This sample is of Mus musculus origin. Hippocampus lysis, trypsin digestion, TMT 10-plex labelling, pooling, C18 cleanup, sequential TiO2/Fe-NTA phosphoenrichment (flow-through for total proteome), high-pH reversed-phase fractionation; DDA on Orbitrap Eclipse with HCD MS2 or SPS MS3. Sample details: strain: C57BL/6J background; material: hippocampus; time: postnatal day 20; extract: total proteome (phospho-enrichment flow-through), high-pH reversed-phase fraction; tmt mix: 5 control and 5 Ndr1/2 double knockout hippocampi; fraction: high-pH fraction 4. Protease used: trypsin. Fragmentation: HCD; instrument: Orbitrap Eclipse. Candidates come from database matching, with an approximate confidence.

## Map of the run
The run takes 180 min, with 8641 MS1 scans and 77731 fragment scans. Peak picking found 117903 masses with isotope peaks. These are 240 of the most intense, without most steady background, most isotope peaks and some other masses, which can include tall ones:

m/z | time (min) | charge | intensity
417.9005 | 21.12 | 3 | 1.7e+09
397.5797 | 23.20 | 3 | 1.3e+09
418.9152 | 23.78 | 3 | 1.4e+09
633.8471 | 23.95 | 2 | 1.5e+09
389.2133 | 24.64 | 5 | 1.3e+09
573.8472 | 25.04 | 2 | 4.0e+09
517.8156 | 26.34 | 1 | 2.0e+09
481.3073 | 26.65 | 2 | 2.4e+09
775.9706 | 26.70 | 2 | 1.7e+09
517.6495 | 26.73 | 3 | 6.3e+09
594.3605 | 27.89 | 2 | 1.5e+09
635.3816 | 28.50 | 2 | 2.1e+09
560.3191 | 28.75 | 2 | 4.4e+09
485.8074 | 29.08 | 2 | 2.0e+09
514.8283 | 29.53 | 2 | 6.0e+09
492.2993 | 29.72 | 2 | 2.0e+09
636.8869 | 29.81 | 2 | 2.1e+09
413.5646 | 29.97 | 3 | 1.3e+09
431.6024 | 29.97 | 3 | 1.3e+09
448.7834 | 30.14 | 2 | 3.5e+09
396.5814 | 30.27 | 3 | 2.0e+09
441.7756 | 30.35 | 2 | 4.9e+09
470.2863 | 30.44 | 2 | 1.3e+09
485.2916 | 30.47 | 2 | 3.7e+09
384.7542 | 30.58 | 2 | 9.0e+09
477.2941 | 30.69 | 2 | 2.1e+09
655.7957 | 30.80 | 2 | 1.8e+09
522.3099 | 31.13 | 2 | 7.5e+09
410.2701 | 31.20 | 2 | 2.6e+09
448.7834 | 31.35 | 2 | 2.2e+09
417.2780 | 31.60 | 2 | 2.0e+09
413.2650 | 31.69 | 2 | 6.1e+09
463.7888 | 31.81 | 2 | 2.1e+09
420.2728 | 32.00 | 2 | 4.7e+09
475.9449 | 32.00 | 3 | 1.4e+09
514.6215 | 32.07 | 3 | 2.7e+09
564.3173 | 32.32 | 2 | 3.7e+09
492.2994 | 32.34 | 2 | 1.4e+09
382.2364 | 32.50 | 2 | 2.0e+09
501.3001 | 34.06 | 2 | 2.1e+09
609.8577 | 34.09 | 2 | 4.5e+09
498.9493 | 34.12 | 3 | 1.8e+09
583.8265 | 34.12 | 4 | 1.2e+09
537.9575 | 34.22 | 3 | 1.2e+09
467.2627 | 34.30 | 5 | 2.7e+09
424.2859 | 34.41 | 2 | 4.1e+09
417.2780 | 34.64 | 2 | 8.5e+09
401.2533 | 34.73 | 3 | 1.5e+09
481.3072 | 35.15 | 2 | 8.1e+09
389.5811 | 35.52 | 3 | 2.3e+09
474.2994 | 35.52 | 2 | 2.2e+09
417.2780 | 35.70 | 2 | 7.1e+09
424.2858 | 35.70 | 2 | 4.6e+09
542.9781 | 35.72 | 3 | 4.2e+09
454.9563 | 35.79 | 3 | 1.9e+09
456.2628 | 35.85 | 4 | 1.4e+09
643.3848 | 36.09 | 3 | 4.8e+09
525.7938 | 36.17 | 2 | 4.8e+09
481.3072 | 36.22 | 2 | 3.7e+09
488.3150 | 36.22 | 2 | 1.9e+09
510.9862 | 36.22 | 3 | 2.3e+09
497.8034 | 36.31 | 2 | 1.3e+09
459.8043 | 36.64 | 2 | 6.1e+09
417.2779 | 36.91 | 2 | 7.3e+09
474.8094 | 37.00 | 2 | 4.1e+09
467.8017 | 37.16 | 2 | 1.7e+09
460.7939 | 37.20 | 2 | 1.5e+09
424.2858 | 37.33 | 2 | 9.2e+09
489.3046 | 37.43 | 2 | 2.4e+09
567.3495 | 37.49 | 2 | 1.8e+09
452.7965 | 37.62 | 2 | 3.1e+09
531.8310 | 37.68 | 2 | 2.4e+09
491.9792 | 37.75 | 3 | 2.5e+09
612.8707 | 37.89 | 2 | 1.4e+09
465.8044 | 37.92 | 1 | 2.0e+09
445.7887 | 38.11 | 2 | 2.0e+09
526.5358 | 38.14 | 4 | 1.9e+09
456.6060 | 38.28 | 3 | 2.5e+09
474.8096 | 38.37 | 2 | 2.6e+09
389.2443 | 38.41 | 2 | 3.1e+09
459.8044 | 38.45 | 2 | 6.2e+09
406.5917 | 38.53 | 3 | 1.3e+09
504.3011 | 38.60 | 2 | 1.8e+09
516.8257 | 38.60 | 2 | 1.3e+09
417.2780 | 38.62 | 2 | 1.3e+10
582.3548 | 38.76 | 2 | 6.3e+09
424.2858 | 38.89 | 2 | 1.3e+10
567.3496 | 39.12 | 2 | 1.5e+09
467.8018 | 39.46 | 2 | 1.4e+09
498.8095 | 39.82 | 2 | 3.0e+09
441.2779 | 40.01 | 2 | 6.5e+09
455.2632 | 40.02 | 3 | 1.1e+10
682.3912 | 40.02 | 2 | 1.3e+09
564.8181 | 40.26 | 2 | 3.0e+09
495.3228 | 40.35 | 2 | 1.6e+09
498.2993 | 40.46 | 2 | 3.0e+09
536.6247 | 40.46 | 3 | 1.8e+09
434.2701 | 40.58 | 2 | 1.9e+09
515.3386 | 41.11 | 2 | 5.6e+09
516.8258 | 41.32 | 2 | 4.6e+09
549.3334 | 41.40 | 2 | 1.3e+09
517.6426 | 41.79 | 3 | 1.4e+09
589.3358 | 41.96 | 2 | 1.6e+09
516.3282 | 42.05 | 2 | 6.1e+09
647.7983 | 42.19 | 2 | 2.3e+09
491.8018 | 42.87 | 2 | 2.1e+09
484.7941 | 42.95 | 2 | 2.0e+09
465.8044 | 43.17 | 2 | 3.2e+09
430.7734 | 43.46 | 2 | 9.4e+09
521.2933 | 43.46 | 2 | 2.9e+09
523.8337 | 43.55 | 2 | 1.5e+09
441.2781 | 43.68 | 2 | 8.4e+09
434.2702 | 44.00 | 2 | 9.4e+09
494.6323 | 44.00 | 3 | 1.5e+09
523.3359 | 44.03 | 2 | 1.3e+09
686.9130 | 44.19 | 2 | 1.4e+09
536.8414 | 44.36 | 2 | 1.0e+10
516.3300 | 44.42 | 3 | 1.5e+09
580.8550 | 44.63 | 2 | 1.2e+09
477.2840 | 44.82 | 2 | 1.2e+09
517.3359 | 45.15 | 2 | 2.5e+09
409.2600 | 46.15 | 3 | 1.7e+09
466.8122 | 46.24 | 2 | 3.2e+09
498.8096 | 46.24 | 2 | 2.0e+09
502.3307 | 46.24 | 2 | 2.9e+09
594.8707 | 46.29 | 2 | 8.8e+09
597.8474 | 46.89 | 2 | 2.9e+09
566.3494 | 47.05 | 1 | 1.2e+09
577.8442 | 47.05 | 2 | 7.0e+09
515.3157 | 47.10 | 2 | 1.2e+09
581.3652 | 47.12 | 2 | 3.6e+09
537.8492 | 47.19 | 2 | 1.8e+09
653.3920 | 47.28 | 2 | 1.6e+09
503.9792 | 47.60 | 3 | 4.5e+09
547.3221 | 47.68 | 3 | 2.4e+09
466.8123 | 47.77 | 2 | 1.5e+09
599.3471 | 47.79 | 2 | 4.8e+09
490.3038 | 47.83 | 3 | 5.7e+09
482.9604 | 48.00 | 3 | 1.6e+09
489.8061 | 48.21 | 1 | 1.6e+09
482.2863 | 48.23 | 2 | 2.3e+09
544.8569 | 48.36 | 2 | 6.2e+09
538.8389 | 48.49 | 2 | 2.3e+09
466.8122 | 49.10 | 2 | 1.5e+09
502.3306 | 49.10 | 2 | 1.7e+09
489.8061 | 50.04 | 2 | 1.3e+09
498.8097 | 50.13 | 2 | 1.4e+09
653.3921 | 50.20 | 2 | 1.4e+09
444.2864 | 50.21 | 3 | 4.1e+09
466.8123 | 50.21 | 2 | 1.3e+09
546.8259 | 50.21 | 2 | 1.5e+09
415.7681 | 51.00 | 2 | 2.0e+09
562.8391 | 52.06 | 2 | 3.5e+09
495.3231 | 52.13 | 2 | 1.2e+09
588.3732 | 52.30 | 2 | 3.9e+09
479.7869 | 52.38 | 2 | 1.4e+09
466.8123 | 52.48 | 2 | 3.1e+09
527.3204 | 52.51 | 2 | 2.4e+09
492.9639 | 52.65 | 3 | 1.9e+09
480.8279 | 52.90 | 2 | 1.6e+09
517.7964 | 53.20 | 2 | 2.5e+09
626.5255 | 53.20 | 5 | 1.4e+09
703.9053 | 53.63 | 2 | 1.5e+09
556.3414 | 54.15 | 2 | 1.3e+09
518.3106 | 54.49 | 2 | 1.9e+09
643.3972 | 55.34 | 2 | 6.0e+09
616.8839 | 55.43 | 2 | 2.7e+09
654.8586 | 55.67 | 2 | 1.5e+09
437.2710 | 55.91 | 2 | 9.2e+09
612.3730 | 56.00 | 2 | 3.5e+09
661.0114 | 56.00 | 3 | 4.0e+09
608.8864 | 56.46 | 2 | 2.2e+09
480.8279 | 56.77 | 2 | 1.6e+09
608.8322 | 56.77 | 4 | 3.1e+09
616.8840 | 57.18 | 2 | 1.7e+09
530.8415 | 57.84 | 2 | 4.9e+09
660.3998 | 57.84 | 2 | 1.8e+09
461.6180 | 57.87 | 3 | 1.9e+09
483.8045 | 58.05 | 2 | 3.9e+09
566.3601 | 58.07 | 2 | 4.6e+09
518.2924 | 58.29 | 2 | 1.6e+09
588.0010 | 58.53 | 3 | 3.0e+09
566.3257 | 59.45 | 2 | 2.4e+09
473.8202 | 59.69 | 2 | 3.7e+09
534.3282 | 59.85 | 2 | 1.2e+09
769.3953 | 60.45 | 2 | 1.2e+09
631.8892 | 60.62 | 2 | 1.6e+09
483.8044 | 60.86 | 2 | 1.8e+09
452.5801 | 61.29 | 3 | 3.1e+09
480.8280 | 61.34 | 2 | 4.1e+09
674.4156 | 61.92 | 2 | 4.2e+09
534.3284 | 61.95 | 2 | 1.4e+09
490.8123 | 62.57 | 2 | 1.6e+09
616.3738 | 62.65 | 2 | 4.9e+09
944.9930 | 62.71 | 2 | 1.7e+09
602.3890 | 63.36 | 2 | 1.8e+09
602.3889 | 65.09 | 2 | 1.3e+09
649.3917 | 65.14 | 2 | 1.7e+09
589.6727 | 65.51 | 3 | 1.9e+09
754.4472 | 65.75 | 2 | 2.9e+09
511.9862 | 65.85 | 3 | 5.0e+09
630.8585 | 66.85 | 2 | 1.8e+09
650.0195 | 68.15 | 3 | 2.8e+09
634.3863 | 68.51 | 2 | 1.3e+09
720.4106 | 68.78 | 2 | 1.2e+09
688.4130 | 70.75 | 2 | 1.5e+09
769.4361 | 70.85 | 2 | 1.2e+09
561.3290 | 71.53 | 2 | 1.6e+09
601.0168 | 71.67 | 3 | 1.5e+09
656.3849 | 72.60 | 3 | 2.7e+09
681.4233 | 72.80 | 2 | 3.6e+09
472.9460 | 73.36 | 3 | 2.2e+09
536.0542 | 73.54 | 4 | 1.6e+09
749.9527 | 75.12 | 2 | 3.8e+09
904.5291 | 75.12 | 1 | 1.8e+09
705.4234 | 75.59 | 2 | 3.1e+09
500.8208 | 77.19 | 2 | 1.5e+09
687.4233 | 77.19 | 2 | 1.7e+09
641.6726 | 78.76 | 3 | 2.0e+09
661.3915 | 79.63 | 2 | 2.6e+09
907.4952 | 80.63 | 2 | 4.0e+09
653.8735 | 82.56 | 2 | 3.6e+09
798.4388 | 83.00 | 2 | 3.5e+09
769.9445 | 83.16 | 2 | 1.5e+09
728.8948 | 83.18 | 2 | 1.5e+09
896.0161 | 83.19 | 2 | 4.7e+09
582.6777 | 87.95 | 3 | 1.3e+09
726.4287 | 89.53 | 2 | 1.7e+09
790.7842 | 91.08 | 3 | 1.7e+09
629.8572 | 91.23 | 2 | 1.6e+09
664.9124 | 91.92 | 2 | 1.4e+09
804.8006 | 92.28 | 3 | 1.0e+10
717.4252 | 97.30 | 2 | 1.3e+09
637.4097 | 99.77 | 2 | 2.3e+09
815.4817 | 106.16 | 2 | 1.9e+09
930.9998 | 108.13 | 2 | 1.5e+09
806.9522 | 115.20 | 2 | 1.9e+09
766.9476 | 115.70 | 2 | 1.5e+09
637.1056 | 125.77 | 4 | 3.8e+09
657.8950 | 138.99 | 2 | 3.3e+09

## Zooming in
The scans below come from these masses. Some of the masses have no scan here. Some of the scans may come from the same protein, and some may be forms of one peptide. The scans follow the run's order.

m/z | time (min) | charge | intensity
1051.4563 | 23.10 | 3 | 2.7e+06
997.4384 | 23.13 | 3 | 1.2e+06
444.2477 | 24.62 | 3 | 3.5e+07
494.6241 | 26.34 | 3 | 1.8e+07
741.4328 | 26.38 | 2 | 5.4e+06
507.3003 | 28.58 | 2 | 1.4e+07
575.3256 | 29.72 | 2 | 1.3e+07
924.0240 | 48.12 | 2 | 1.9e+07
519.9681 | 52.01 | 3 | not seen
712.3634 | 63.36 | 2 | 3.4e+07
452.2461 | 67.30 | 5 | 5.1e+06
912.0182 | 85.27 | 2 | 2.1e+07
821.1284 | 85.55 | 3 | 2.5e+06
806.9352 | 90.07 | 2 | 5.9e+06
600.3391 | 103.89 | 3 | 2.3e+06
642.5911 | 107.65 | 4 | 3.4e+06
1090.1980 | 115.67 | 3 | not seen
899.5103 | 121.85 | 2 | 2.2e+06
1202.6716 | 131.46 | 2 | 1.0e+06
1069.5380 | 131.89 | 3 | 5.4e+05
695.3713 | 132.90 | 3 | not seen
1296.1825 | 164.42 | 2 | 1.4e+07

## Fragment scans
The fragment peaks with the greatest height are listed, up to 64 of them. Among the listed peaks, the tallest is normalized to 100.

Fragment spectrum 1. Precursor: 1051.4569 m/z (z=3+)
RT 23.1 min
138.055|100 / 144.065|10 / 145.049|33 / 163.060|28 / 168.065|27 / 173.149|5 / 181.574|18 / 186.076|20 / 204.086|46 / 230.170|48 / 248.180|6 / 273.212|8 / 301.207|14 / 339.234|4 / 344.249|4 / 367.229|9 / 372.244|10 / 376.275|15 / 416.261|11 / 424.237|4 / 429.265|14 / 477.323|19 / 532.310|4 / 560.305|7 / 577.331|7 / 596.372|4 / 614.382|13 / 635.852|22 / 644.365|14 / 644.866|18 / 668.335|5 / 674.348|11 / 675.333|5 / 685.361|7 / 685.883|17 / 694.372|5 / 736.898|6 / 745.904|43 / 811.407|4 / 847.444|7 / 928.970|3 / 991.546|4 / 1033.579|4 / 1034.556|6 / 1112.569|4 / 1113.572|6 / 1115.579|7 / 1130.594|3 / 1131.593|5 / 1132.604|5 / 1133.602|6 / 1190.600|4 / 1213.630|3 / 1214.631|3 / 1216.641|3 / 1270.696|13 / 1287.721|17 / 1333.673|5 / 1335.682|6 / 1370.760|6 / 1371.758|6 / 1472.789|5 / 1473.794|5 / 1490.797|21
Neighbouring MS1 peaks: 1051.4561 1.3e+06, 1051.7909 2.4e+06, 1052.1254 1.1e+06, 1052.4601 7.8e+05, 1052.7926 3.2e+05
Ranked matches: {"[+229.1629]-AAGMN[+1864.6342]HTK[+229.1629]": "probable"}
Source protein: Protein sel-1 homolog 1 (Sel1l, Q9Z2G6)
Fragment matches: {"HexNAc fragment": 138.055, "cleaved tag": 230.170, "HexNAc": 204.086, "Y1(2+)": 745.904, "HexNAc-2H2O": 168.065, "Y1": 1490.797, "HexNAc-H2O": 186.076, "y2": 477.323, "Y0(2+) 13C": 644.866, "Y0": 1287.721, "y1": 376.275, "Y0(2+)": 644.365, "b1": 301.207, "b3": 429.265, "y3": 614.382, "b5": 674.348, "b2": 372.244, "HexNAc fragment": 144.065, "a1": 273.212, "b4": 560.305, "Y2(2+)": 847.444, "y3-18": 596.372, "a4": 532.310, "b6": 811.407, "a2": 344.249}

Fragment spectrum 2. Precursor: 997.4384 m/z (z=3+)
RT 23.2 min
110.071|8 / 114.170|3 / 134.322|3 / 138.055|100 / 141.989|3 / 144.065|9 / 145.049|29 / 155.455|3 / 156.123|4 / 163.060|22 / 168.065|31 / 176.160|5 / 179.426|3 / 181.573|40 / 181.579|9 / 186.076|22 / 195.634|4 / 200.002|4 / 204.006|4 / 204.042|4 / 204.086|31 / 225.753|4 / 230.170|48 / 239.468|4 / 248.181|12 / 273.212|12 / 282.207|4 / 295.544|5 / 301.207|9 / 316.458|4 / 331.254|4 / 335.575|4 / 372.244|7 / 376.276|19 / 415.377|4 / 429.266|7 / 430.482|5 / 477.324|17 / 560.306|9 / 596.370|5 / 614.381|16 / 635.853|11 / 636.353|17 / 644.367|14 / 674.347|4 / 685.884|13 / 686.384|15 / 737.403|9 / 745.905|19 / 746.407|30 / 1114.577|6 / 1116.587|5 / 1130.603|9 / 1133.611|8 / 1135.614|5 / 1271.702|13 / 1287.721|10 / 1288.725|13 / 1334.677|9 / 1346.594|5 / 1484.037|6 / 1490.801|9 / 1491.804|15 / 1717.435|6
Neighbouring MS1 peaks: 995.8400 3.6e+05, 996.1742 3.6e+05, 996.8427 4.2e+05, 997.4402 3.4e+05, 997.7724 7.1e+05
Ranked matches: {"[+229.1629]-AAGMN[+1702.5813]HTK[+229.1629]": "probable"}
Source protein: Protein sel-1 homolog 1 (Sel1l, Q9Z2G6)
Fragment matches: {"HexNAc fragment": 138.055, "cleaved tag": 230.170, "HexNAc": 204.086, "HexNAc-2H2O": 168.065, "Y1(2+) 13C": 746.407, "HexNAc-H2O": 186.076, "Y1(2+)": 745.905, "y1": 376.276, "y2": 477.324, "y3": 614.381, "Y1 13C": 1491.804, "Y0(2+)": 644.367, "Y0 13C": 1288.725, "a1": 273.212, "Y0": 1287.721, "b1": 301.207, "b4": 560.306, "Y1": 1490.801, "HexNAc fragment": 144.065, "immonium H": 110.071, "b2": 372.244, "b3": 429.266, "y3-18": 596.370, "b5": 674.347}

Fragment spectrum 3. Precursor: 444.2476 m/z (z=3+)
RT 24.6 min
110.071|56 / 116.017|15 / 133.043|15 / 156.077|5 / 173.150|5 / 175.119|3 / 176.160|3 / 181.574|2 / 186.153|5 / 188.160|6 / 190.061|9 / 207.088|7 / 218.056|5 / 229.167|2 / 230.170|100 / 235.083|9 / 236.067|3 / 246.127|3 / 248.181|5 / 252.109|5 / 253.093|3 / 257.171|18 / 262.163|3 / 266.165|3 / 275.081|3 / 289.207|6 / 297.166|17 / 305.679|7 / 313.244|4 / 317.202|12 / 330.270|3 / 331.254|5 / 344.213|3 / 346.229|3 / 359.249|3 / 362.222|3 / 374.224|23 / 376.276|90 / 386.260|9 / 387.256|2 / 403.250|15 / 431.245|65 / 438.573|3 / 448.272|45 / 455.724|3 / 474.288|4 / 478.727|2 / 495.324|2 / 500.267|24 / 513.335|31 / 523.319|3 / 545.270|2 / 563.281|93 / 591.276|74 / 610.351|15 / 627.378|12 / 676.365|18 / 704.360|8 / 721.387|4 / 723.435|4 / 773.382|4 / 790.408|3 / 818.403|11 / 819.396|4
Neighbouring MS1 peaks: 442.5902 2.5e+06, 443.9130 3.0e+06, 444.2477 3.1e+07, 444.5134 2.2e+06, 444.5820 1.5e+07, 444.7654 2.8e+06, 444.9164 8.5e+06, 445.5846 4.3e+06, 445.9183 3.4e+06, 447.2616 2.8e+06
Ranked matches: {"[+229.1629]-SGGC[+57.0215]INHK[+229.1629]": "confident"}
Source protein: Calpain-5 (Capn5, O08688)
Fragment matches: {"cleaved tag": 230.170, "a4": 563.281, "y1": 376.276, "b4": 591.276, "b3": 431.245, "immonium H": 110.071, "y2": 513.335, "b2": 374.224, "a5": 676.365, "y2(2+)": 257.171, "a3": 403.250, "immonium C(cam)": 133.043, "y3-17": 610.351, "b1": 317.202, "y3": 627.378, "b6": 818.403, "b5": 704.360, "y3-17(2+)": 305.679, "a1": 289.207, "internal NH": 252.109, "y4-17": 723.435, "internal GGC[+57.0215]": 275.081, "a6": 790.408, "a2": 346.229, "y4-17(2+)": 362.222, "y1-17": 359.249, "precursor-17(3+)": 438.573, "y2-18": 495.324}

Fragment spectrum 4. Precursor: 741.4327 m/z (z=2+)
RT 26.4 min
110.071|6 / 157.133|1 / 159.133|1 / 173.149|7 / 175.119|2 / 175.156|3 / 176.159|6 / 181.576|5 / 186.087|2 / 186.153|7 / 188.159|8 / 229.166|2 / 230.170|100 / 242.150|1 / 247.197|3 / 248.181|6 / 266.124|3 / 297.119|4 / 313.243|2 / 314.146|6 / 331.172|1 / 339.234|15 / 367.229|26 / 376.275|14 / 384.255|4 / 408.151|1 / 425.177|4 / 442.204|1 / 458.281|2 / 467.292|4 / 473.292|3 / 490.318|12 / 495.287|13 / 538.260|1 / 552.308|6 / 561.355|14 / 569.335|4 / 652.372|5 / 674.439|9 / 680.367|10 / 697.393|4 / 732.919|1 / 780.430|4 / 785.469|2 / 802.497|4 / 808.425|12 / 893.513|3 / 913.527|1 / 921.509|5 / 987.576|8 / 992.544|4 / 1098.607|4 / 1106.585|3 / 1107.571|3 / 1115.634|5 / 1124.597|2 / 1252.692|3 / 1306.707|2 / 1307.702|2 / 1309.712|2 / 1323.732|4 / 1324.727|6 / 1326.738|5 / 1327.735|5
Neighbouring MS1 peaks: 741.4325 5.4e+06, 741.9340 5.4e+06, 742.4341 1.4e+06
Ranked matches: {"[+229.1629]-HQGQQLANK[+229.1629]": "confident"}
Source protein: Rho GTPase-activating protein 5 (Arhgap5, P97393)
Fragment matches: {"cleaved tag": 230.170, "b1": 367.229, "a1": 339.234, "y3": 561.355, "y1": 376.275, "b2": 495.287, "b5": 808.425, "y2": 490.318, "b4": 680.367, "y4": 674.439, "y7": 987.576, "immonium H": 110.071, "b3": 552.308, "internal QGQ": 314.146, "a4": 652.372, "b6": 921.509, "y8": 1115.634, "a5": 780.430, "b7": 992.544, "y5": 802.497, "a2": 467.292, "y8-17": 1098.607, "a6": 893.513, "y2-17": 473.292, "b8": 1106.585, "y5-17": 785.469, "internal QG": 186.087, "y6-17": 913.527, "precursor-17(2+)": 732.919, "internal QL": 242.150, "internal QGQQ": 442.204}

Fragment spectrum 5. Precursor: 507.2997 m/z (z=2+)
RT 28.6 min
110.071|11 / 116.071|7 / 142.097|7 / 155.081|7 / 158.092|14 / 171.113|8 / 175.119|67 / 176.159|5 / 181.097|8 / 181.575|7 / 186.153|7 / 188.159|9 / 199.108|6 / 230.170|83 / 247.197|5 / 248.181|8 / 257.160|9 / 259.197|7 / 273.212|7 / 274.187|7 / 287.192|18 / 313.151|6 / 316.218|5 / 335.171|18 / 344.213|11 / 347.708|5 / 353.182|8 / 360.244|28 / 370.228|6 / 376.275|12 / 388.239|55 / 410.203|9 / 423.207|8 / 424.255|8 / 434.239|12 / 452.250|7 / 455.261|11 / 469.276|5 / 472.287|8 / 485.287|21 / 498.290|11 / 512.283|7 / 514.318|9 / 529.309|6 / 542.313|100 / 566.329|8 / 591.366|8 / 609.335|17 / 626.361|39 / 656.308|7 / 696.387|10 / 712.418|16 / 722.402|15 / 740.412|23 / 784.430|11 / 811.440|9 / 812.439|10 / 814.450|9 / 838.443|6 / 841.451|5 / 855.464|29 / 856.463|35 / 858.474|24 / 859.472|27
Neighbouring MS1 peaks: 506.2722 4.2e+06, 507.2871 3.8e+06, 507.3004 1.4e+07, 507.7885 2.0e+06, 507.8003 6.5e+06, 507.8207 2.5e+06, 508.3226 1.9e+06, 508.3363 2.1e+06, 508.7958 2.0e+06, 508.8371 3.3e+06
Ranked matches: {"[+229.1629]-GTPGPTVR": "confident"}
Source protein: Calpain-5 (Capn5, O08688)
Fragment matches: {"b4": 542.313, "cleaved tag": 230.170, "y1": 175.119, "b2": 388.239, "y6": 626.361, "a2": 360.244, "b6": 740.412, "b3": 485.287, "b1": 287.192, "y6-17": 609.335, "a6": 712.418, "b6-18": 722.402, "y1-17": 158.092, "precursor-18(2+)": 498.290, "y4-17": 455.261, "y2-17": 257.160, "a4": 514.318, "internal TP-18": 181.097, "internal TPGP": 353.182, "y4": 472.287, "internal TP-28": 171.113, "internal PGPTV": 452.250, "a1": 259.197, "y5-17": 512.283, "internal PG": 155.081, "y2": 274.187, "b2-18": 370.228, "internal TP": 199.108, "y5": 529.309}

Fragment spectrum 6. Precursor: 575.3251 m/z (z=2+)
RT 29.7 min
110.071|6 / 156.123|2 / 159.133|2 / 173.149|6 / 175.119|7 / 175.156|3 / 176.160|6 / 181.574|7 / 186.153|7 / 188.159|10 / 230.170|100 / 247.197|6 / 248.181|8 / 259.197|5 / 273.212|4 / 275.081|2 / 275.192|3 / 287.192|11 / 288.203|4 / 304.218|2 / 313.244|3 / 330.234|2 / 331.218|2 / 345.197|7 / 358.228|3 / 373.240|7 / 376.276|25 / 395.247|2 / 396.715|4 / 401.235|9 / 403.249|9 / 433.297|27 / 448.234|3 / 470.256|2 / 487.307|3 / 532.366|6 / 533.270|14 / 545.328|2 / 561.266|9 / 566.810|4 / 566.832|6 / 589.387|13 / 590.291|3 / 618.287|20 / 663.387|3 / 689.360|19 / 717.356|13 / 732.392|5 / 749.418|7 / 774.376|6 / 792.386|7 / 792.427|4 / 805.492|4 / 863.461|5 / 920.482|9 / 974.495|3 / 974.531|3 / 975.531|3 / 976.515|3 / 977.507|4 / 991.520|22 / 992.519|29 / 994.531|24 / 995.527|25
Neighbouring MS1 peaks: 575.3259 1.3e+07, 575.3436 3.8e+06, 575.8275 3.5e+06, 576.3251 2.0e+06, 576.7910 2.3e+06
Ranked matches: {"[+229.1629]-GNC[+57.0215]GVGK[+229.1629]": "confident"}
Source protein: Rho GTPase-activating protein 5 (Arhgap5, P97393)
Fragment matches: {"cleaved tag": 230.170, "y2": 433.297, "y1": 376.276, "b4": 618.287, "a5": 689.360, "a3": 533.270, "y4": 589.387, "b5": 717.356, "b1": 287.192, "b2": 401.235, "b3": 561.266, "a2": 373.240, "y5": 749.418, "y3": 532.366, "b6": 774.376, "y6": 863.461, "a1": 259.197, "y5-17": 732.392, "precursor-17(2+)": 566.810, "a4": 590.291}

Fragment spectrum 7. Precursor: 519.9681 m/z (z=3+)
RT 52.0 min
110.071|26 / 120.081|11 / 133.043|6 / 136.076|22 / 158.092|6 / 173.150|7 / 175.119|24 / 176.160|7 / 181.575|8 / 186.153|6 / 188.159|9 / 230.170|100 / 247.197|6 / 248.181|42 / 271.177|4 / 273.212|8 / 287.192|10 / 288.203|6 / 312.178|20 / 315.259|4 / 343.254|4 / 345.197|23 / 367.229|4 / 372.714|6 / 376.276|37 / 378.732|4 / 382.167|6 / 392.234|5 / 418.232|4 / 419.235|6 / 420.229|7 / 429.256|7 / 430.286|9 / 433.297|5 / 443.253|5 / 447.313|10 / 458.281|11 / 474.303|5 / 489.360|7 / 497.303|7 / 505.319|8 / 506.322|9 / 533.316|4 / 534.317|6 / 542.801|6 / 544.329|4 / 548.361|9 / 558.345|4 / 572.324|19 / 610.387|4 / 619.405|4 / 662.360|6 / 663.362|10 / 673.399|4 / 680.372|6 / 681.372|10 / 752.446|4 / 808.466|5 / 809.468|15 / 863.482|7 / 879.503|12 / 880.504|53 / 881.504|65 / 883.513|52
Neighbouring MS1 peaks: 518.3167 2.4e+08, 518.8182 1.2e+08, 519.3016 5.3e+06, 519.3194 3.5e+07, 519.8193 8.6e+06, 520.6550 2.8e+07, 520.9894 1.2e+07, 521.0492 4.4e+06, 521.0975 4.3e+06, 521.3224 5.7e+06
Ranked matches: {"[+229.1629]-RQIEEAQSVLR": "probable"}
Source protein: Solute carrier family 22 member 17 (Slc22a17, Q9D9E0)
Fragment matches: {"cleaved tag": 230.170, "y1": 175.119, "b2-17": 497.303, "b7(2+)": 542.801, "y2": 288.203, "y1-17": 158.092, "b5(2+)": 443.253, "y4": 474.303, "y6": 673.399, "y2-17": 271.177, "b4(2+)": 378.732, "b3-17": 610.387}

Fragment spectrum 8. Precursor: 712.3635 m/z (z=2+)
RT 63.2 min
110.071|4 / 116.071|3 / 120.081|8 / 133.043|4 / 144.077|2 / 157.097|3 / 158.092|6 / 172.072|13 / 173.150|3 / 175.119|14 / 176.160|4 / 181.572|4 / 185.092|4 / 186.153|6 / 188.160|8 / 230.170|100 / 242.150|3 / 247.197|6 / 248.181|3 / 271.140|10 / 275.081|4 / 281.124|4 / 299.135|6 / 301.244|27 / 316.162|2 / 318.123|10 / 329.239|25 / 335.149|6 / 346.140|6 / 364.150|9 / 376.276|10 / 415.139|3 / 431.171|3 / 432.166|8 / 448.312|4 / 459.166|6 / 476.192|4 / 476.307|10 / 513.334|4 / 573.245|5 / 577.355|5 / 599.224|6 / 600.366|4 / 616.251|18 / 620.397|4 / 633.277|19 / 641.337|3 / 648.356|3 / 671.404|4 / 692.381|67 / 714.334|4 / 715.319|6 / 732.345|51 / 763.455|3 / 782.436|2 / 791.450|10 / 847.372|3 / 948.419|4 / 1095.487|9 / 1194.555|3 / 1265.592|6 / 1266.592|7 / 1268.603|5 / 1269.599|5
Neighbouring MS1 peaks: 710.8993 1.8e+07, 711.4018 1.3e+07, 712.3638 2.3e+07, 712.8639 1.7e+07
Ranked matches: {"[+229.1629]-VFTDVPSNC[+57.0215]R": "confident"}
Source protein: Calpain-5 (Capn5, O08688)
Fragment matches: {"cleaved tag": 230.170, "b4": 692.381, "y6": 732.345, "a1": 301.244, "b1": 329.239, "y5": 633.277, "y5-17": 616.251, "y1": 175.119, "b2": 476.307, "b5": 791.450, "y2-17": 318.123, "y9": 1095.487, "internal FTD": 364.150, "immonium F": 120.081, "y3-17": 432.166, "internal PSN": 299.135, "y6-17": 715.319, "y2": 335.149, "y1-17": 158.092, "internal PSNC[+57.0215]": 459.166, "internal FTD-18": 346.140, "b3": 577.355, "internal PSN-18": 281.124, "immonium C(cam)": 133.043, "y8": 948.419, "a2": 448.312, "internal PS": 185.092, "internal NC[+57.0215]": 275.081, "y6-18": 714.334, "a5": 763.455, "y7": 847.372, "internal PS-28": 157.097}

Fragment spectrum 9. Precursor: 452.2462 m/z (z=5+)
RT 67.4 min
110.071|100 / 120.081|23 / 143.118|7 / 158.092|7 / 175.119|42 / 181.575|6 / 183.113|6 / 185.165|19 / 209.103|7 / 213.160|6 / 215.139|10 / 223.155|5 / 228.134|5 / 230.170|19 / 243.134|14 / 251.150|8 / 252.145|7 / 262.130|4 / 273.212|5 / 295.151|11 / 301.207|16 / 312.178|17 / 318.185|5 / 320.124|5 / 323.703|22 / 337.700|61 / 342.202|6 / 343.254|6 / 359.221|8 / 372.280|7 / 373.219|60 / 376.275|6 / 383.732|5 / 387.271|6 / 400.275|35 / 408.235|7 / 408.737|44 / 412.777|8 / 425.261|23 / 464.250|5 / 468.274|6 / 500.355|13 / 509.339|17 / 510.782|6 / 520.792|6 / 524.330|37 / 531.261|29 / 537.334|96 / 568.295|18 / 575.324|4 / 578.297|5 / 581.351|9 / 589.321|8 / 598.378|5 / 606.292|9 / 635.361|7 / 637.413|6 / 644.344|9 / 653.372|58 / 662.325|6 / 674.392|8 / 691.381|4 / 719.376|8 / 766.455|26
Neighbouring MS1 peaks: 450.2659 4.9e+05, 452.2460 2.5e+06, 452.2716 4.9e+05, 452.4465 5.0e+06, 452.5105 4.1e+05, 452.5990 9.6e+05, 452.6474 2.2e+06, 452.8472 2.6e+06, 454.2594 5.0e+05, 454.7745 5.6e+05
Ranked matches: {"[+229.1629]-AVHHAAFGDEGAVIEVLHR": "confident"}
Source protein: E3 ubiquitin-protein ligase MIB1 (Mib1, Q80SY4)
Fragment matches: {"immonium H": 110.071, "b3": 537.334, "b4(2+)": 337.700, "b5(2+)": 373.219, "y5": 653.372, "b6(2+)": 408.737, "y1": 175.119, "y4": 524.330, "b2": 400.275, "y6": 766.455, "immonium F": 120.081, "y3": 425.261, "cleaved tag": 230.170, "internal VI-28": 185.165, "b9(2+)": 568.295, "y2": 312.178, "a3": 509.339, "b1": 301.207, "internal IE": 243.134, "y2-17": 295.151, "internal IE-28": 215.139, "internal LH": 251.150, "b4": 674.392, "a2": 372.280, "internal HA": 209.103, "y5-18": 635.361, "y3-17": 408.235, "y1-17": 158.092, "internal VIE": 342.202, "internal VI": 213.160, "b8(2+)": 510.782, "a1": 273.212, "internal GAV": 228.134, "y6(2+)": 383.732, "internal FGD": 320.124, "internal LH-28": 223.155, "y5-18(2+)": 318.185}

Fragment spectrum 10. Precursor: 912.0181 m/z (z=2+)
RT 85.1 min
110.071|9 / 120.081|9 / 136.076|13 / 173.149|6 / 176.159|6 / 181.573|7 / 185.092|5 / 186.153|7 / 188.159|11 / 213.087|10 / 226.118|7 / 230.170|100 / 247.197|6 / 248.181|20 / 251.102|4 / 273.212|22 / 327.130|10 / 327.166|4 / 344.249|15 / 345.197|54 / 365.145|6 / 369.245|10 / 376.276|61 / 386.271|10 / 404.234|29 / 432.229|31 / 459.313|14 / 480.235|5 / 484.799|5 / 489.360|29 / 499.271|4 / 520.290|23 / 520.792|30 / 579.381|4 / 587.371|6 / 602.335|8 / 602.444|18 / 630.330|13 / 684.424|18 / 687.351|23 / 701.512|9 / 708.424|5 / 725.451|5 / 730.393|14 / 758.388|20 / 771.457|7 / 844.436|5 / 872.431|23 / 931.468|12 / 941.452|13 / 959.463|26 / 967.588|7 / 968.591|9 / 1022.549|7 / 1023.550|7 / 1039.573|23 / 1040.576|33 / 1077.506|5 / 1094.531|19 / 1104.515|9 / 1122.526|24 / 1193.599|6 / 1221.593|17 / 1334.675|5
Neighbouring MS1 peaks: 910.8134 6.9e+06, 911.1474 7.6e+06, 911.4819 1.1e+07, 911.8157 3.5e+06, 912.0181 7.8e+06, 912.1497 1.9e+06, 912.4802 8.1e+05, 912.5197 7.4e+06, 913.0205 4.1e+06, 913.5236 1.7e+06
Ranked matches: {"[+229.1629]-DSPTGANSYVIIK[+229.1629]": "confident"}
Source protein: Calpain-5 (Capn5, O08688)
Fragment matches: {"cleaved tag": 230.170, "y1": 376.276, "b1": 345.197, "b2": 432.229, "y2": 489.360, "a2": 404.234, "b8": 959.463, "b9": 1122.526, "b5": 687.351, "b7": 872.431, "b6": 758.388, "a9": 1094.531, "y3": 602.444, "b10": 1221.593, "a6": 730.393, "immonium Y": 136.076, "b4": 630.330, "b8-18": 941.452, "a8": 931.468, "b9-18": 1104.515, "y4": 701.512, "a4": 602.335, "internal NSY": 365.145, "a10": 1193.599, "internal SP": 185.092, "b11": 1334.675, "a7": 844.436, "internal SY": 251.102, "internal PTGA": 327.166}

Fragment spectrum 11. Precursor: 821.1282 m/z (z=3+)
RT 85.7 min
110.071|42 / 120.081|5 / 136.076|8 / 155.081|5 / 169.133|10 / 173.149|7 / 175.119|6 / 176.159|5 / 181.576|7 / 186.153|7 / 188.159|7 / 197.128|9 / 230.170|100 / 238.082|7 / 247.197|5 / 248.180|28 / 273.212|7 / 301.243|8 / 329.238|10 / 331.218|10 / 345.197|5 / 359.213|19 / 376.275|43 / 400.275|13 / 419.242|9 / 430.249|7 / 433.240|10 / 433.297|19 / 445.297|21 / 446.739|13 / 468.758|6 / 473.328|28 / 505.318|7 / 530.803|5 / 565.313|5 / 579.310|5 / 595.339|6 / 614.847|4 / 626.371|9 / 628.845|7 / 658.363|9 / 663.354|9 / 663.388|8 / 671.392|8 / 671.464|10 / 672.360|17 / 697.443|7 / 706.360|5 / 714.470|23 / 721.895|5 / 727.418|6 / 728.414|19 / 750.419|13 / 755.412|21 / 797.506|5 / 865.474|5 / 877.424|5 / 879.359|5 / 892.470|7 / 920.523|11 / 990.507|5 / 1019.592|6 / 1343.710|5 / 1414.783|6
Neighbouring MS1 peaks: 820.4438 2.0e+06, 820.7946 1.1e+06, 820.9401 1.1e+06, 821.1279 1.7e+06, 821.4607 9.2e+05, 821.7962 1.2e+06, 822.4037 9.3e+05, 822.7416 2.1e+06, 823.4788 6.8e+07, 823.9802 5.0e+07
Ranked matches: {"[+229.1629]-EPRPPSYTVSVVGLSGTEK[+229.1629]": "confident"}
Source protein: Rho GTPase-activating protein 5 (Arhgap5, P97393)
Fragment matches: {"cleaved tag": 230.170, "y1": 376.275, "b1": 359.213, "b10(2+)": 672.360, "y5": 750.419, "y7": 920.523, "a1": 331.218, "b10-18(2+)": 663.354, "immonium Y": 136.076, "y4": 663.388, "y2": 505.318, "b9(2+)": 628.845, "b3-17": 595.339, "y8": 1019.592, "b11(2+)": 721.895, "b8(2+)": 579.310, "b10": 1343.710}

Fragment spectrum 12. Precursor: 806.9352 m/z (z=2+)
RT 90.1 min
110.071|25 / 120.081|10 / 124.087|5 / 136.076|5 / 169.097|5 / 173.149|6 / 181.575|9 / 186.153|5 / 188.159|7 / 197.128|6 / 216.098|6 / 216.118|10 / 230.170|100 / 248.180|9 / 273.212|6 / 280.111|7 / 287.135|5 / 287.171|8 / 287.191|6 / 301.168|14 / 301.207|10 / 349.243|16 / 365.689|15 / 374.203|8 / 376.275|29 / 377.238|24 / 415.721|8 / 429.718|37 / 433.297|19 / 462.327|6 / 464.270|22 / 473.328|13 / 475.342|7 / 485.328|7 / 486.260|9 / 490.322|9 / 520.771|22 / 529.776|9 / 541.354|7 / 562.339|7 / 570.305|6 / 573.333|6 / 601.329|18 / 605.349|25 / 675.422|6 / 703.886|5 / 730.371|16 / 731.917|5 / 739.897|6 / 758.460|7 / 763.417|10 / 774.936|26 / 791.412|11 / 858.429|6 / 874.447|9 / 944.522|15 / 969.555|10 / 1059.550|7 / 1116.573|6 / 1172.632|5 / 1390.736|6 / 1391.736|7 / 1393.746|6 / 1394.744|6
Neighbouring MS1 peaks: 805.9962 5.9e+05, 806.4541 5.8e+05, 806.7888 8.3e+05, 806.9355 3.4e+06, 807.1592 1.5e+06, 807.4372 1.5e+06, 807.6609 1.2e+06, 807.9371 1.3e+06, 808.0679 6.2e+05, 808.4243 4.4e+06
Ranked matches: {"[+229.1629]-FIDGEM[+15.9949]LEGK[+229.1629]": "confident"}
Source protein: Histone-lysine N-methyltransferase SETD7 (Setd7, Q8VHL1)
Fragment matches: {"cleaved tag": 230.170, "y1": 376.275, "precursor-64(2+)": 774.936, "b3": 605.349, "b1": 377.238, "y2": 433.297, "a1": 349.243, "y7-64": 944.522, "b5": 791.412, "immonium F": 120.081, "a5": 763.417, "b6-64": 874.447, "b2": 490.322, "y8-64": 1059.550, "y5-64": 758.460, "y3": 562.339, "a2": 462.327, "y4": 675.422, "b8-64": 1116.573, "y9-64": 1172.632}

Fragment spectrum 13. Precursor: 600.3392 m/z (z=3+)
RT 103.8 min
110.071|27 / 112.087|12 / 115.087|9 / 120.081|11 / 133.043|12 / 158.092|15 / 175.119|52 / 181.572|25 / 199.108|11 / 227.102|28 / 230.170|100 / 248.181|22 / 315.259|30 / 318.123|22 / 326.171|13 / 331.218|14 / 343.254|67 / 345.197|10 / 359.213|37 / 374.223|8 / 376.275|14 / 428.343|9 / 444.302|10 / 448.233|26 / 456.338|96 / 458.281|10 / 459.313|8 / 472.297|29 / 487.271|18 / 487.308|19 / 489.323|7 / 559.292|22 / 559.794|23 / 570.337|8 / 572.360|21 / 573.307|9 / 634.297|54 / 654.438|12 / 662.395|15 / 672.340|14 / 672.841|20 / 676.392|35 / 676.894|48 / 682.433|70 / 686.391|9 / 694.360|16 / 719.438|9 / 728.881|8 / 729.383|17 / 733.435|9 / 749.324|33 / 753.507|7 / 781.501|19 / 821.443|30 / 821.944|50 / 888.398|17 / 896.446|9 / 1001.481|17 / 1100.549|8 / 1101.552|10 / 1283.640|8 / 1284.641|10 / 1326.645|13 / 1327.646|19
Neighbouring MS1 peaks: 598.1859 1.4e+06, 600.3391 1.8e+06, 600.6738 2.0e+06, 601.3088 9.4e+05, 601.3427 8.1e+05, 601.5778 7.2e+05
Ranked matches: {"[+229.1629]-LLPEVLRDGELC[+57.0215]R": "confident"}
Source protein: Solute carrier family 22 member 17 (Slc22a17, Q9D9E0)
Fragment matches: {"cleaved tag": 230.170, "b2": 456.338, "b4": 682.433, "b1": 343.254, "y5": 634.297, "y1": 175.119, "b10(2+) 13C": 676.894, "b10(2+)": 676.392, "y6": 749.324, "a1": 315.259, "internal PE": 227.102, "y3": 448.233, "y9(2+) 13C": 559.794, "y9(2+)": 559.292, "y2-17": 318.123, "y11(2+) 13C": 672.841, "y11-17 13C": 1327.646, "b5": 781.501, "y7-17": 888.398, "y8-17": 1001.481, "y1-17": 158.092, "y11(2+)": 672.340, "y11-17": 1326.645, "internal PEV": 326.171, "immonium C(cam)": 133.043, "immonium R-17": 112.087, "a4": 654.438, "internal PE-28": 199.108, "y9-17 13C": 1101.552, "a2": 428.343, "y9-17": 1100.549, "y12(2+)": 728.881, "a5": 753.507}

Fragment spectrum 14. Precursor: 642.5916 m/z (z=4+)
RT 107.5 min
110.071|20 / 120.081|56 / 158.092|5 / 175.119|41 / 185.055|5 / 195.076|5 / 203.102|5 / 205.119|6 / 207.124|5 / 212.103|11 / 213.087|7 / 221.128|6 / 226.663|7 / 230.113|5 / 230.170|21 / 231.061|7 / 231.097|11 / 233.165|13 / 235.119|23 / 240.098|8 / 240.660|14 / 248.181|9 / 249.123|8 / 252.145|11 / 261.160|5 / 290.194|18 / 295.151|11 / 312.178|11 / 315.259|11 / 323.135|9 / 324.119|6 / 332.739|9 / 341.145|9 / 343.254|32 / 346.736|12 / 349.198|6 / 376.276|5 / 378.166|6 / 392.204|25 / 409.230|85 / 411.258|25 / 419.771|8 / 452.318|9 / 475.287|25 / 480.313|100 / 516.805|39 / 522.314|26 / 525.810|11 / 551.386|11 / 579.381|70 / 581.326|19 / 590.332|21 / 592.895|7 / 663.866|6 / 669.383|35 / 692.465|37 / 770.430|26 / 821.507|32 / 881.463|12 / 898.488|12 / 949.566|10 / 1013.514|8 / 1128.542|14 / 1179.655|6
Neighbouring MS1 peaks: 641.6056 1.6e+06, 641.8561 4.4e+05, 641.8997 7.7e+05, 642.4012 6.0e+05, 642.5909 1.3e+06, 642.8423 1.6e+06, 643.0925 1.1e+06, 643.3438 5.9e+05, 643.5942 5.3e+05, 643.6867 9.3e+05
Ranked matches: {"[+229.1629]-IHVIEQTEFIDDQTFLPHR": "confident"}
Source protein: Rho GTPase-activating protein 5 (Arhgap5, P97393)
Fragment matches: {"b2": 480.313, "y3": 409.230, "b3": 579.381, "immonium F": 120.081, "y1": 175.119, "b7-18(2+)": 516.805, "b4": 692.465, "y5": 669.383, "b5": 821.507, "b1": 343.254, "y6": 770.430, "y4": 522.314, "y3-17": 392.204, "b5(2+)": 411.258, "b6(2+)": 475.287, "internal PH": 235.119, "cleaved tag": 230.170, "b8(2+)": 590.332, "immonium H": 110.071, "b8-18(2+)": 581.326, "b3(2+)": 290.194, "b2(2+)": 240.660, "y9": 1128.542, "internal FI-28": 233.165, "y7": 898.488, "y7-17": 881.463, "b4(2+)": 346.736, "b7(2+)": 525.810, "internal TE": 231.097, "a1": 315.259, "y2": 312.178, "y2-17": 295.151, "a3": 551.386, "internal QT-18": 212.103, "b6": 949.566, "a2": 452.318, "internal TF": 249.123, "y8": 1013.514, "internal DD": 231.061, "internal TE-18": 213.087, "internal TF-28": 221.128, "internal TEF": 378.166, "b9(2+)": 663.866, "y3(2+)": 205.119, "b8": 1179.655, "internal FI": 261.160, "internal PH-28": 207.124, "y1-17": 158.092, "internal QT": 230.113, "internal TE-28": 203.102}

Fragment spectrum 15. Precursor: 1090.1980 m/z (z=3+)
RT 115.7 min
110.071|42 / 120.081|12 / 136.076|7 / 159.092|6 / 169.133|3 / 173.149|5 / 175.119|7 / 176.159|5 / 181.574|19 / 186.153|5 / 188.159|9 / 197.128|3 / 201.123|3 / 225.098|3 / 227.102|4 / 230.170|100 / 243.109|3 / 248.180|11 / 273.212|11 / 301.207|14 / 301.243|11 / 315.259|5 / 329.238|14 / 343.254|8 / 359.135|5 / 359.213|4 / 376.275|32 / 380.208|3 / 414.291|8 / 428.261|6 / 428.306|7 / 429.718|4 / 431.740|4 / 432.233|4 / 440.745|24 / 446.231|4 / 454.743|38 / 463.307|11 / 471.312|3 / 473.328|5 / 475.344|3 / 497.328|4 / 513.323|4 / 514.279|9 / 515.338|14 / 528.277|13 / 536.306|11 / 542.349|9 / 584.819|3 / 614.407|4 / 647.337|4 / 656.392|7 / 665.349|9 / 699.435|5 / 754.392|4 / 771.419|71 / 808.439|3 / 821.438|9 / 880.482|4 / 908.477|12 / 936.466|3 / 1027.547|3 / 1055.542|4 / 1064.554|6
Ranked matches: {"[+229.1629]-VVNNDHFLYWGDITQNGEDGVEC[+57.0215]K[+229.1629] selected as M+1": "confident"}
Source protein: Rho GTPase-activating protein 5 (Arhgap5, P97393)
Fragment matches: {"cleaved tag": 230.170, "b5": 771.419, "immonium H": 110.071, "b6(2+)": 454.743, "y1": 376.275, "b1": 329.238, "b7(2+)": 528.277, "b6": 908.477, "immonium F": 120.081, "a1": 301.243, "y2": 536.306, "y5": 821.438, "y3": 665.349, "b3": 542.349, "b2": 428.306, "immonium Y": 136.076, "b4": 656.392, "immonium W": 159.092, "internal WGD": 359.135, "b7": 1055.542, "a6": 880.482, "b5-17": 754.392, "y3-18": 647.337, "b6-17(2+)": 446.231, "y6": 936.466, "a7": 1027.547, "internal QN": 243.109, "b8(2+)": 584.819}

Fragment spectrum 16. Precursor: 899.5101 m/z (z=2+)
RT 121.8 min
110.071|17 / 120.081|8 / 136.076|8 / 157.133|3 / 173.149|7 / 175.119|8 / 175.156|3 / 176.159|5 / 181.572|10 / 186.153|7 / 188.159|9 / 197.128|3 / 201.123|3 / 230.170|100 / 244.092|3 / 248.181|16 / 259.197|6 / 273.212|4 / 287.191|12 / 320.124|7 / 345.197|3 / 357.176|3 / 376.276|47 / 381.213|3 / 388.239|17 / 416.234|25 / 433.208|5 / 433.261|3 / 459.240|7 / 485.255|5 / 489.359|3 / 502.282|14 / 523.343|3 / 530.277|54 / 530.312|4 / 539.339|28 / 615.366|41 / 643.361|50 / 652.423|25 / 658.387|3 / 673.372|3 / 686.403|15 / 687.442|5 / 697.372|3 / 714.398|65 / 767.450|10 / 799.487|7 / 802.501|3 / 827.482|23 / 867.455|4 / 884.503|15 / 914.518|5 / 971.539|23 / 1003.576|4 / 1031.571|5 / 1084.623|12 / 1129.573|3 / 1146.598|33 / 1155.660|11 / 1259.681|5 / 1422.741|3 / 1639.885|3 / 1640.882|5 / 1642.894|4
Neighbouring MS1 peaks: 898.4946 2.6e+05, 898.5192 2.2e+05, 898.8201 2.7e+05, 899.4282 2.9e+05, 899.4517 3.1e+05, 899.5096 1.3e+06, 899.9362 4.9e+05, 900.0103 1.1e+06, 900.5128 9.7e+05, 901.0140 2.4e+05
Ranked matches: {"[+229.1629]-GENLAIGFDIYK[+229.1629]": "confident"}
Source protein: Calpain-5 (Capn5, O08688)
Fragment matches: {"cleaved tag": 230.170, "b5": 714.398, "b3": 530.277, "b4": 643.361, "y1": 376.276, "a4": 615.366, "b9": 1146.598, "y2": 539.339, "y3": 652.423, "b2": 416.234, "b6": 827.482, "y6": 971.539, "a2": 388.239, "b7": 884.503, "a5": 686.403, "a3": 502.282, "b1": 287.191, "y7": 1084.623, "y8": 1155.660, "y4": 767.450, "immonium F": 120.081, "immonium Y": 136.076, "a6": 799.487, "internal GFD": 320.124, "a1": 259.197, "b10": 1259.681, "y5": 914.518, "internal IGFD": 433.208, "b8": 1031.571, "a8": 1003.576, "internal EN": 244.092, "internal ENL": 357.176, "b9-17": 1129.573, "b5-17": 697.372, "b11": 1422.741}

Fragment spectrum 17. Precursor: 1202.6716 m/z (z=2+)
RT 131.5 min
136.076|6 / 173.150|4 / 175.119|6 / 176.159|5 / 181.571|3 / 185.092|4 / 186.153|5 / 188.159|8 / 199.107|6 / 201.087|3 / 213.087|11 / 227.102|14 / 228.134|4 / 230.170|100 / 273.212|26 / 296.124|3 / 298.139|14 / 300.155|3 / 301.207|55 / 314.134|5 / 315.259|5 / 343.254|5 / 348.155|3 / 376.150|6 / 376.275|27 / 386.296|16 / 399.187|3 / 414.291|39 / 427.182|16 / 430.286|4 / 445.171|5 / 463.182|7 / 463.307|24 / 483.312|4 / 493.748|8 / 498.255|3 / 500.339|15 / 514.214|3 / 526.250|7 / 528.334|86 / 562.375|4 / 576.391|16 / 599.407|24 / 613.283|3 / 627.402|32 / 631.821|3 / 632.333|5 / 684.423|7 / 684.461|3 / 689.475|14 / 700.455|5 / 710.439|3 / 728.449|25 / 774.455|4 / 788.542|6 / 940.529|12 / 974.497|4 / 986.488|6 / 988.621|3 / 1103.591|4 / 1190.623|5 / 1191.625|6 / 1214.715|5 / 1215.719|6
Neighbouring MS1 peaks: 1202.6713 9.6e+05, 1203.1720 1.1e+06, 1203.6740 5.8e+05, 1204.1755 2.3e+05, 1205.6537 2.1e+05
Ranked matches: {"[+229.1629]-ALNVTPDYSPEAEVLLSK[+229.1629]": "confident"}
Source protein: Tetratricopeptide repeat protein 5 (Ttc5, Q99LG4)
Fragment matches: {"cleaved tag": 230.170, "b3": 528.334, "b1": 301.207, "b2": 414.291, "b4": 627.402, "y1": 376.275, "a1": 273.212, "b5": 728.449, "y2": 463.307, "a4": 599.407, "y3": 576.391, "internal PEAE": 427.182, "a2": 386.296, "a3": 500.339, "internal PE": 227.102, "y4": 689.475, "internal PEA": 298.139, "b7": 940.529, "internal PD": 213.087, "internal PEAEV": 526.250, "internal PDYS": 463.182, "immonium Y": 136.076, "y5": 788.542, "internal PDY": 376.150, "y9 13C": 1215.719, "internal TP": 199.107, "b9 13C": 1191.625, "a5": 700.455, "internal TPD": 314.134, "y9": 1214.715, "b9": 1190.623, "internal LN": 228.134, "internal SP": 185.092, "b8": 1103.591, "internal EA": 201.087, "b5-18": 710.439, "internal AEV": 300.155, "y7": 988.621, "internal YSP": 348.155, "internal TPD-18": 296.124}

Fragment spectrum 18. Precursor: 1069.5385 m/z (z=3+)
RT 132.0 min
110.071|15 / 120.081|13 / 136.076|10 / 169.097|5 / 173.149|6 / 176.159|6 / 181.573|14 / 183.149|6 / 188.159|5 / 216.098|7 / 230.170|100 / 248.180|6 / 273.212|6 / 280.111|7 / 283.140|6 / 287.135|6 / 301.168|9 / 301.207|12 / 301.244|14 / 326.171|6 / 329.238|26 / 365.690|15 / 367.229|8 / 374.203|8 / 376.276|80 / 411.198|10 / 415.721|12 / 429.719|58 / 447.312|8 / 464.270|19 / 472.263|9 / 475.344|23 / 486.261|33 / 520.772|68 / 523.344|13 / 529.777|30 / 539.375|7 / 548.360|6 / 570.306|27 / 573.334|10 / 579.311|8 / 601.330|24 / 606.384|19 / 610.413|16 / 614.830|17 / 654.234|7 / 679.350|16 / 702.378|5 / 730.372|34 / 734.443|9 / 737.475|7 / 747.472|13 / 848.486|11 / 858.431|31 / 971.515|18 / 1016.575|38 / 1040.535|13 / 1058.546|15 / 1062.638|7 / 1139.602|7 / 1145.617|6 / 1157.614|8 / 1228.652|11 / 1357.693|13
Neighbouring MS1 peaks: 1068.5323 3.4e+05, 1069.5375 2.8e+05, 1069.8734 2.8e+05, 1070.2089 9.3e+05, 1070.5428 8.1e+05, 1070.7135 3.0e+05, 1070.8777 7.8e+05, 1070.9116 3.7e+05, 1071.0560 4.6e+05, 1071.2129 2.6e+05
Ranked matches: {"[+229.1629]-VPLAHPEDM[+15.9949]DSSDNYVEPLDTIFK[+229.1629]": "probable"}
Source protein: Rho GTPase-activating protein 5 (Arhgap5, P97393)
Fragment matches: {"cleaved tag": 230.170, "y1": 376.276, "b1": 329.238, "b4": 610.413, "immonium H": 110.071, "a1": 301.244, "b5": 747.472, "y2": 523.344, "immonium F": 120.081, "immonium Y": 136.076, "y7": 1062.638, "b3": 539.375, "y4": 737.475, "internal VEP": 326.171}
Probably mixed in: [+229.1629]-AYHEQLSVAEITNAC[+57.0215]FEPANQMVK[+229.1629], 3+, precursor 1070.21. Ions: b2 464.270, y2 475.344, b3 601.330, y3 606.384, b4 730.372, y4 734.443, y5 848.486, b5 858.431, b6 971.515, y7 1016.575, b7 1058.546, y8 1145.617, b8 1157.614, b9 1228.652, b10 1357.693

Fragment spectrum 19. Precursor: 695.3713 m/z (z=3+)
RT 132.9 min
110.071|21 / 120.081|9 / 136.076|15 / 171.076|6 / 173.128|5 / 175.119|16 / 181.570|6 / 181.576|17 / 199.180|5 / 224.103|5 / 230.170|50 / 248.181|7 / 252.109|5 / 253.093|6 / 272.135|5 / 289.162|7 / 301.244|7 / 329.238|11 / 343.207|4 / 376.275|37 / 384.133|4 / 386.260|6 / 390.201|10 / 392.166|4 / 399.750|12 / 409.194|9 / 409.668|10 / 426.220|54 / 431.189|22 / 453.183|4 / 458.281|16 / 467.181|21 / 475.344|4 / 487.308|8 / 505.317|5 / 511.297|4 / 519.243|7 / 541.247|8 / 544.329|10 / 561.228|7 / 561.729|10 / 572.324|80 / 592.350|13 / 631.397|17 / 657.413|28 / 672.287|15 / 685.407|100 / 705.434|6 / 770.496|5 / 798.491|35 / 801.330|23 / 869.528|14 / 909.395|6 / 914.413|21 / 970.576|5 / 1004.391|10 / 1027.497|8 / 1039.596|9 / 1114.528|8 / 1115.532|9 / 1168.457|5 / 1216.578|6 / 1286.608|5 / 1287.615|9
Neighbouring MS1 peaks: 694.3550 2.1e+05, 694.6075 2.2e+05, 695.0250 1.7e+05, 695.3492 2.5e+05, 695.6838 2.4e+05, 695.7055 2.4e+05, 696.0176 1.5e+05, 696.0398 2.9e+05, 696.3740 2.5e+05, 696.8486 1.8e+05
Ranked matches: {"[+229.1629]-VENLLATSLLEMDHNR": "confident"}
Source protein: Rho GTPase-activating protein 5 (Arhgap5, P97393)
Fragment matches: {"b4": 685.407, "b3": 572.324, "y3": 426.220, "cleaved tag": 230.170, "b5": 798.491, "a4": 657.413, "y6": 801.330, "y7": 914.413, "immonium H": 110.071, "y1": 175.119, "b2": 458.281, "y5": 672.287, "b6": 869.528, "b1": 329.238, "a3": 544.329, "y9 13C": 1115.532, "b8-18": 1039.596, "y3-17": 409.194, "y4": 541.247, "y9": 1114.528, "y8": 1027.497, "y2": 289.162, "a1": 301.244, "internal DH": 253.093, "internal HN": 252.109, "y2-17": 272.135, "b7": 970.576, "y11": 1286.608, "a5": 770.496, "y6-18(2+)": 392.166, "internal MDH": 384.133}

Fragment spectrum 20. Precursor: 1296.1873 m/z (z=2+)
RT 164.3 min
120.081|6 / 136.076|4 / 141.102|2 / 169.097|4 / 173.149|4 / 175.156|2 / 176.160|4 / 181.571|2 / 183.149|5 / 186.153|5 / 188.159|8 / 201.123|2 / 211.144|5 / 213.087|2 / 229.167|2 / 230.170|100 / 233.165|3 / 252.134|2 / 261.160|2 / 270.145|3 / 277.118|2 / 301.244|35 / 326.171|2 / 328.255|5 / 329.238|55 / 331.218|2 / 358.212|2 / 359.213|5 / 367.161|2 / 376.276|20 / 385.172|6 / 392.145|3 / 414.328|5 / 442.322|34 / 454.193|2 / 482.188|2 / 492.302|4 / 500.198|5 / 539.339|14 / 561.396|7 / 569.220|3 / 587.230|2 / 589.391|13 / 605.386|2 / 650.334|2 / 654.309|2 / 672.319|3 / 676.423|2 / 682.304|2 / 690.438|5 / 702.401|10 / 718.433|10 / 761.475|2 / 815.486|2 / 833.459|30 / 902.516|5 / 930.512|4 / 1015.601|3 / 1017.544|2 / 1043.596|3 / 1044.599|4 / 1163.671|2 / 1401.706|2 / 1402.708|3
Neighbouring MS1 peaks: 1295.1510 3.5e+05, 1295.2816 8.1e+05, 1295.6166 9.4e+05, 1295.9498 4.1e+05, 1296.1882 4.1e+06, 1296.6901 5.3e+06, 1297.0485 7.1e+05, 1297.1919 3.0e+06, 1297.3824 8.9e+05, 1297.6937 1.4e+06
Ranked matches: {"[+229.1629]-VLFEDPLFPATDDSLYYK[+229.1629]": "confident"}
Source protein: Calpain-5 (Capn5, O08688)
Fragment matches: {"cleaved tag": 230.170, "b1": 329.238, "a1": 301.244, "b2": 442.322, "b5": 833.459, "y1": 376.276, "y2": 539.339, "b3": 589.391, "b4": 718.433, "y3": 702.401, "a3": 561.396, "immonium F": 120.081, "internal PATD": 385.172, "a2": 414.328, "y5": 902.516, "internal PL": 211.144, "internal PL-28": 183.149, "internal PATDD": 500.198, "a4": 690.438, "immonium Y": 136.076, "b7 13C": 1044.599, "b6": 930.512, "internal PA": 169.097, "b7": 1043.596, "internal LF-28": 233.165, "internal PAT": 270.145, "a7": 1015.601, "internal FED": 392.145, "y10 13C": 1402.708, "internal PA-28": 141.102, "internal DP": 213.087, "internal DPL": 326.171, "internal LF": 261.160, "y10": 1401.706, "internal PATDDS": 587.230, "y6": 1017.544, "y4": 815.486, "internal PLF": 358.212, "internal FE": 277.118, "internal PAT-18": 252.134, "internal SL": 201.123}

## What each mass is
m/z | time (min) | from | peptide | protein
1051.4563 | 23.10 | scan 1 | [+229.1629]-AAGMN[+1864.6342]HTK[+229.1629] | Sel1l
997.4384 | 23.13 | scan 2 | [+229.1629]-AAGMN[+1702.5813]HTK[+229.1629] | Sel1l
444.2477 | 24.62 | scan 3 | [+229.1629]-SGGC[+57.0215]INHK[+229.1629] | Capn5
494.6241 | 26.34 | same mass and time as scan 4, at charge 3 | [+229.1629]-HQGQQLANK[+229.1629] | Arhgap5
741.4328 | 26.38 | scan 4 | [+229.1629]-HQGQQLANK[+229.1629] | Arhgap5
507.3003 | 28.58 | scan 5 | [+229.1629]-GTPGPTVR | Capn5
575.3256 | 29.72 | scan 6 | [+229.1629]-GNC[+57.0215]GVGK[+229.1629] | Arhgap5
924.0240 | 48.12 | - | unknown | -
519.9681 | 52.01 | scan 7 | [+229.1629]-RQIEEAQSVLR | Slc22a17
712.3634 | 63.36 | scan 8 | [+229.1629]-VFTDVPSNC[+57.0215]R | Capn5
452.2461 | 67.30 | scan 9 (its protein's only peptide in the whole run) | [+229.1629]-AVHHAAFGDEGAVIEVLHR | Mib1 (rests on one peptide)
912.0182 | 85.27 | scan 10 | [+229.1629]-DSPTGANSYVIIK[+229.1629] | Capn5
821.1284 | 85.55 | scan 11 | [+229.1629]-EPRPPSYTVSVVGLSGTEK[+229.1629] | Arhgap5
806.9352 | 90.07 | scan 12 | [+229.1629]-FIDGEM[+15.9949]LEGK[+229.1629] | Setd7
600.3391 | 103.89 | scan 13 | [+229.1629]-LLPEVLRDGELC[+57.0215]R | Slc22a17
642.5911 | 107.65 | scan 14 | [+229.1629]-IHVIEQTEFIDDQTFLPHR | Arhgap5
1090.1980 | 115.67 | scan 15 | [+229.1629]-VVNNDHFLYWGDITQNGEDGVEC[+57.0215]K[+229.1629] selected as M+1 | Arhgap5
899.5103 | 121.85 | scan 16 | [+229.1629]-GENLAIGFDIYK[+229.1629] | Capn5
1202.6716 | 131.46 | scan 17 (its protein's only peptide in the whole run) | [+229.1629]-ALNVTPDYSPEAEVLLSK[+229.1629] | Ttc5 (rests on one peptide)
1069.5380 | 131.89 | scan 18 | [+229.1629]-VPLAHPEDM[+15.9949]DSSDNYVEPLDTIFK[+229.1629] | Arhgap5
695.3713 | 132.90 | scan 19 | [+229.1629]-VENLLATSLLEMDHNR | Arhgap5
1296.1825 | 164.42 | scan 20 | [+229.1629]-VLFEDPLFPATDDSLYYK[+229.1629] | Capn5

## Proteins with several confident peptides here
- Scans 3, 5, 8, 10, 16 and 20: 6 peptides of Calpain-5 (Capn5, O08688). These scans cover residues 25-50, 374-381, 419-430, 487-496 and 531-543 of its 640 residues.
- Scans 4, 6, 11, 14, 15, 18 and 19: 7 peptides of Rho GTPase-activating protein 5 (Arhgap5, P97393). These scans cover residues 7-25, 28-34, 66-108, 568-583, 716-724 and 1077-1100 of its 1503 residues.
- Scans 7 and 13: 2 peptides of Solute carrier family 22 member 17 (Slc22a17, Q9D9E0). These scans cover residues 128-138 and 363-375 of its 401 residues.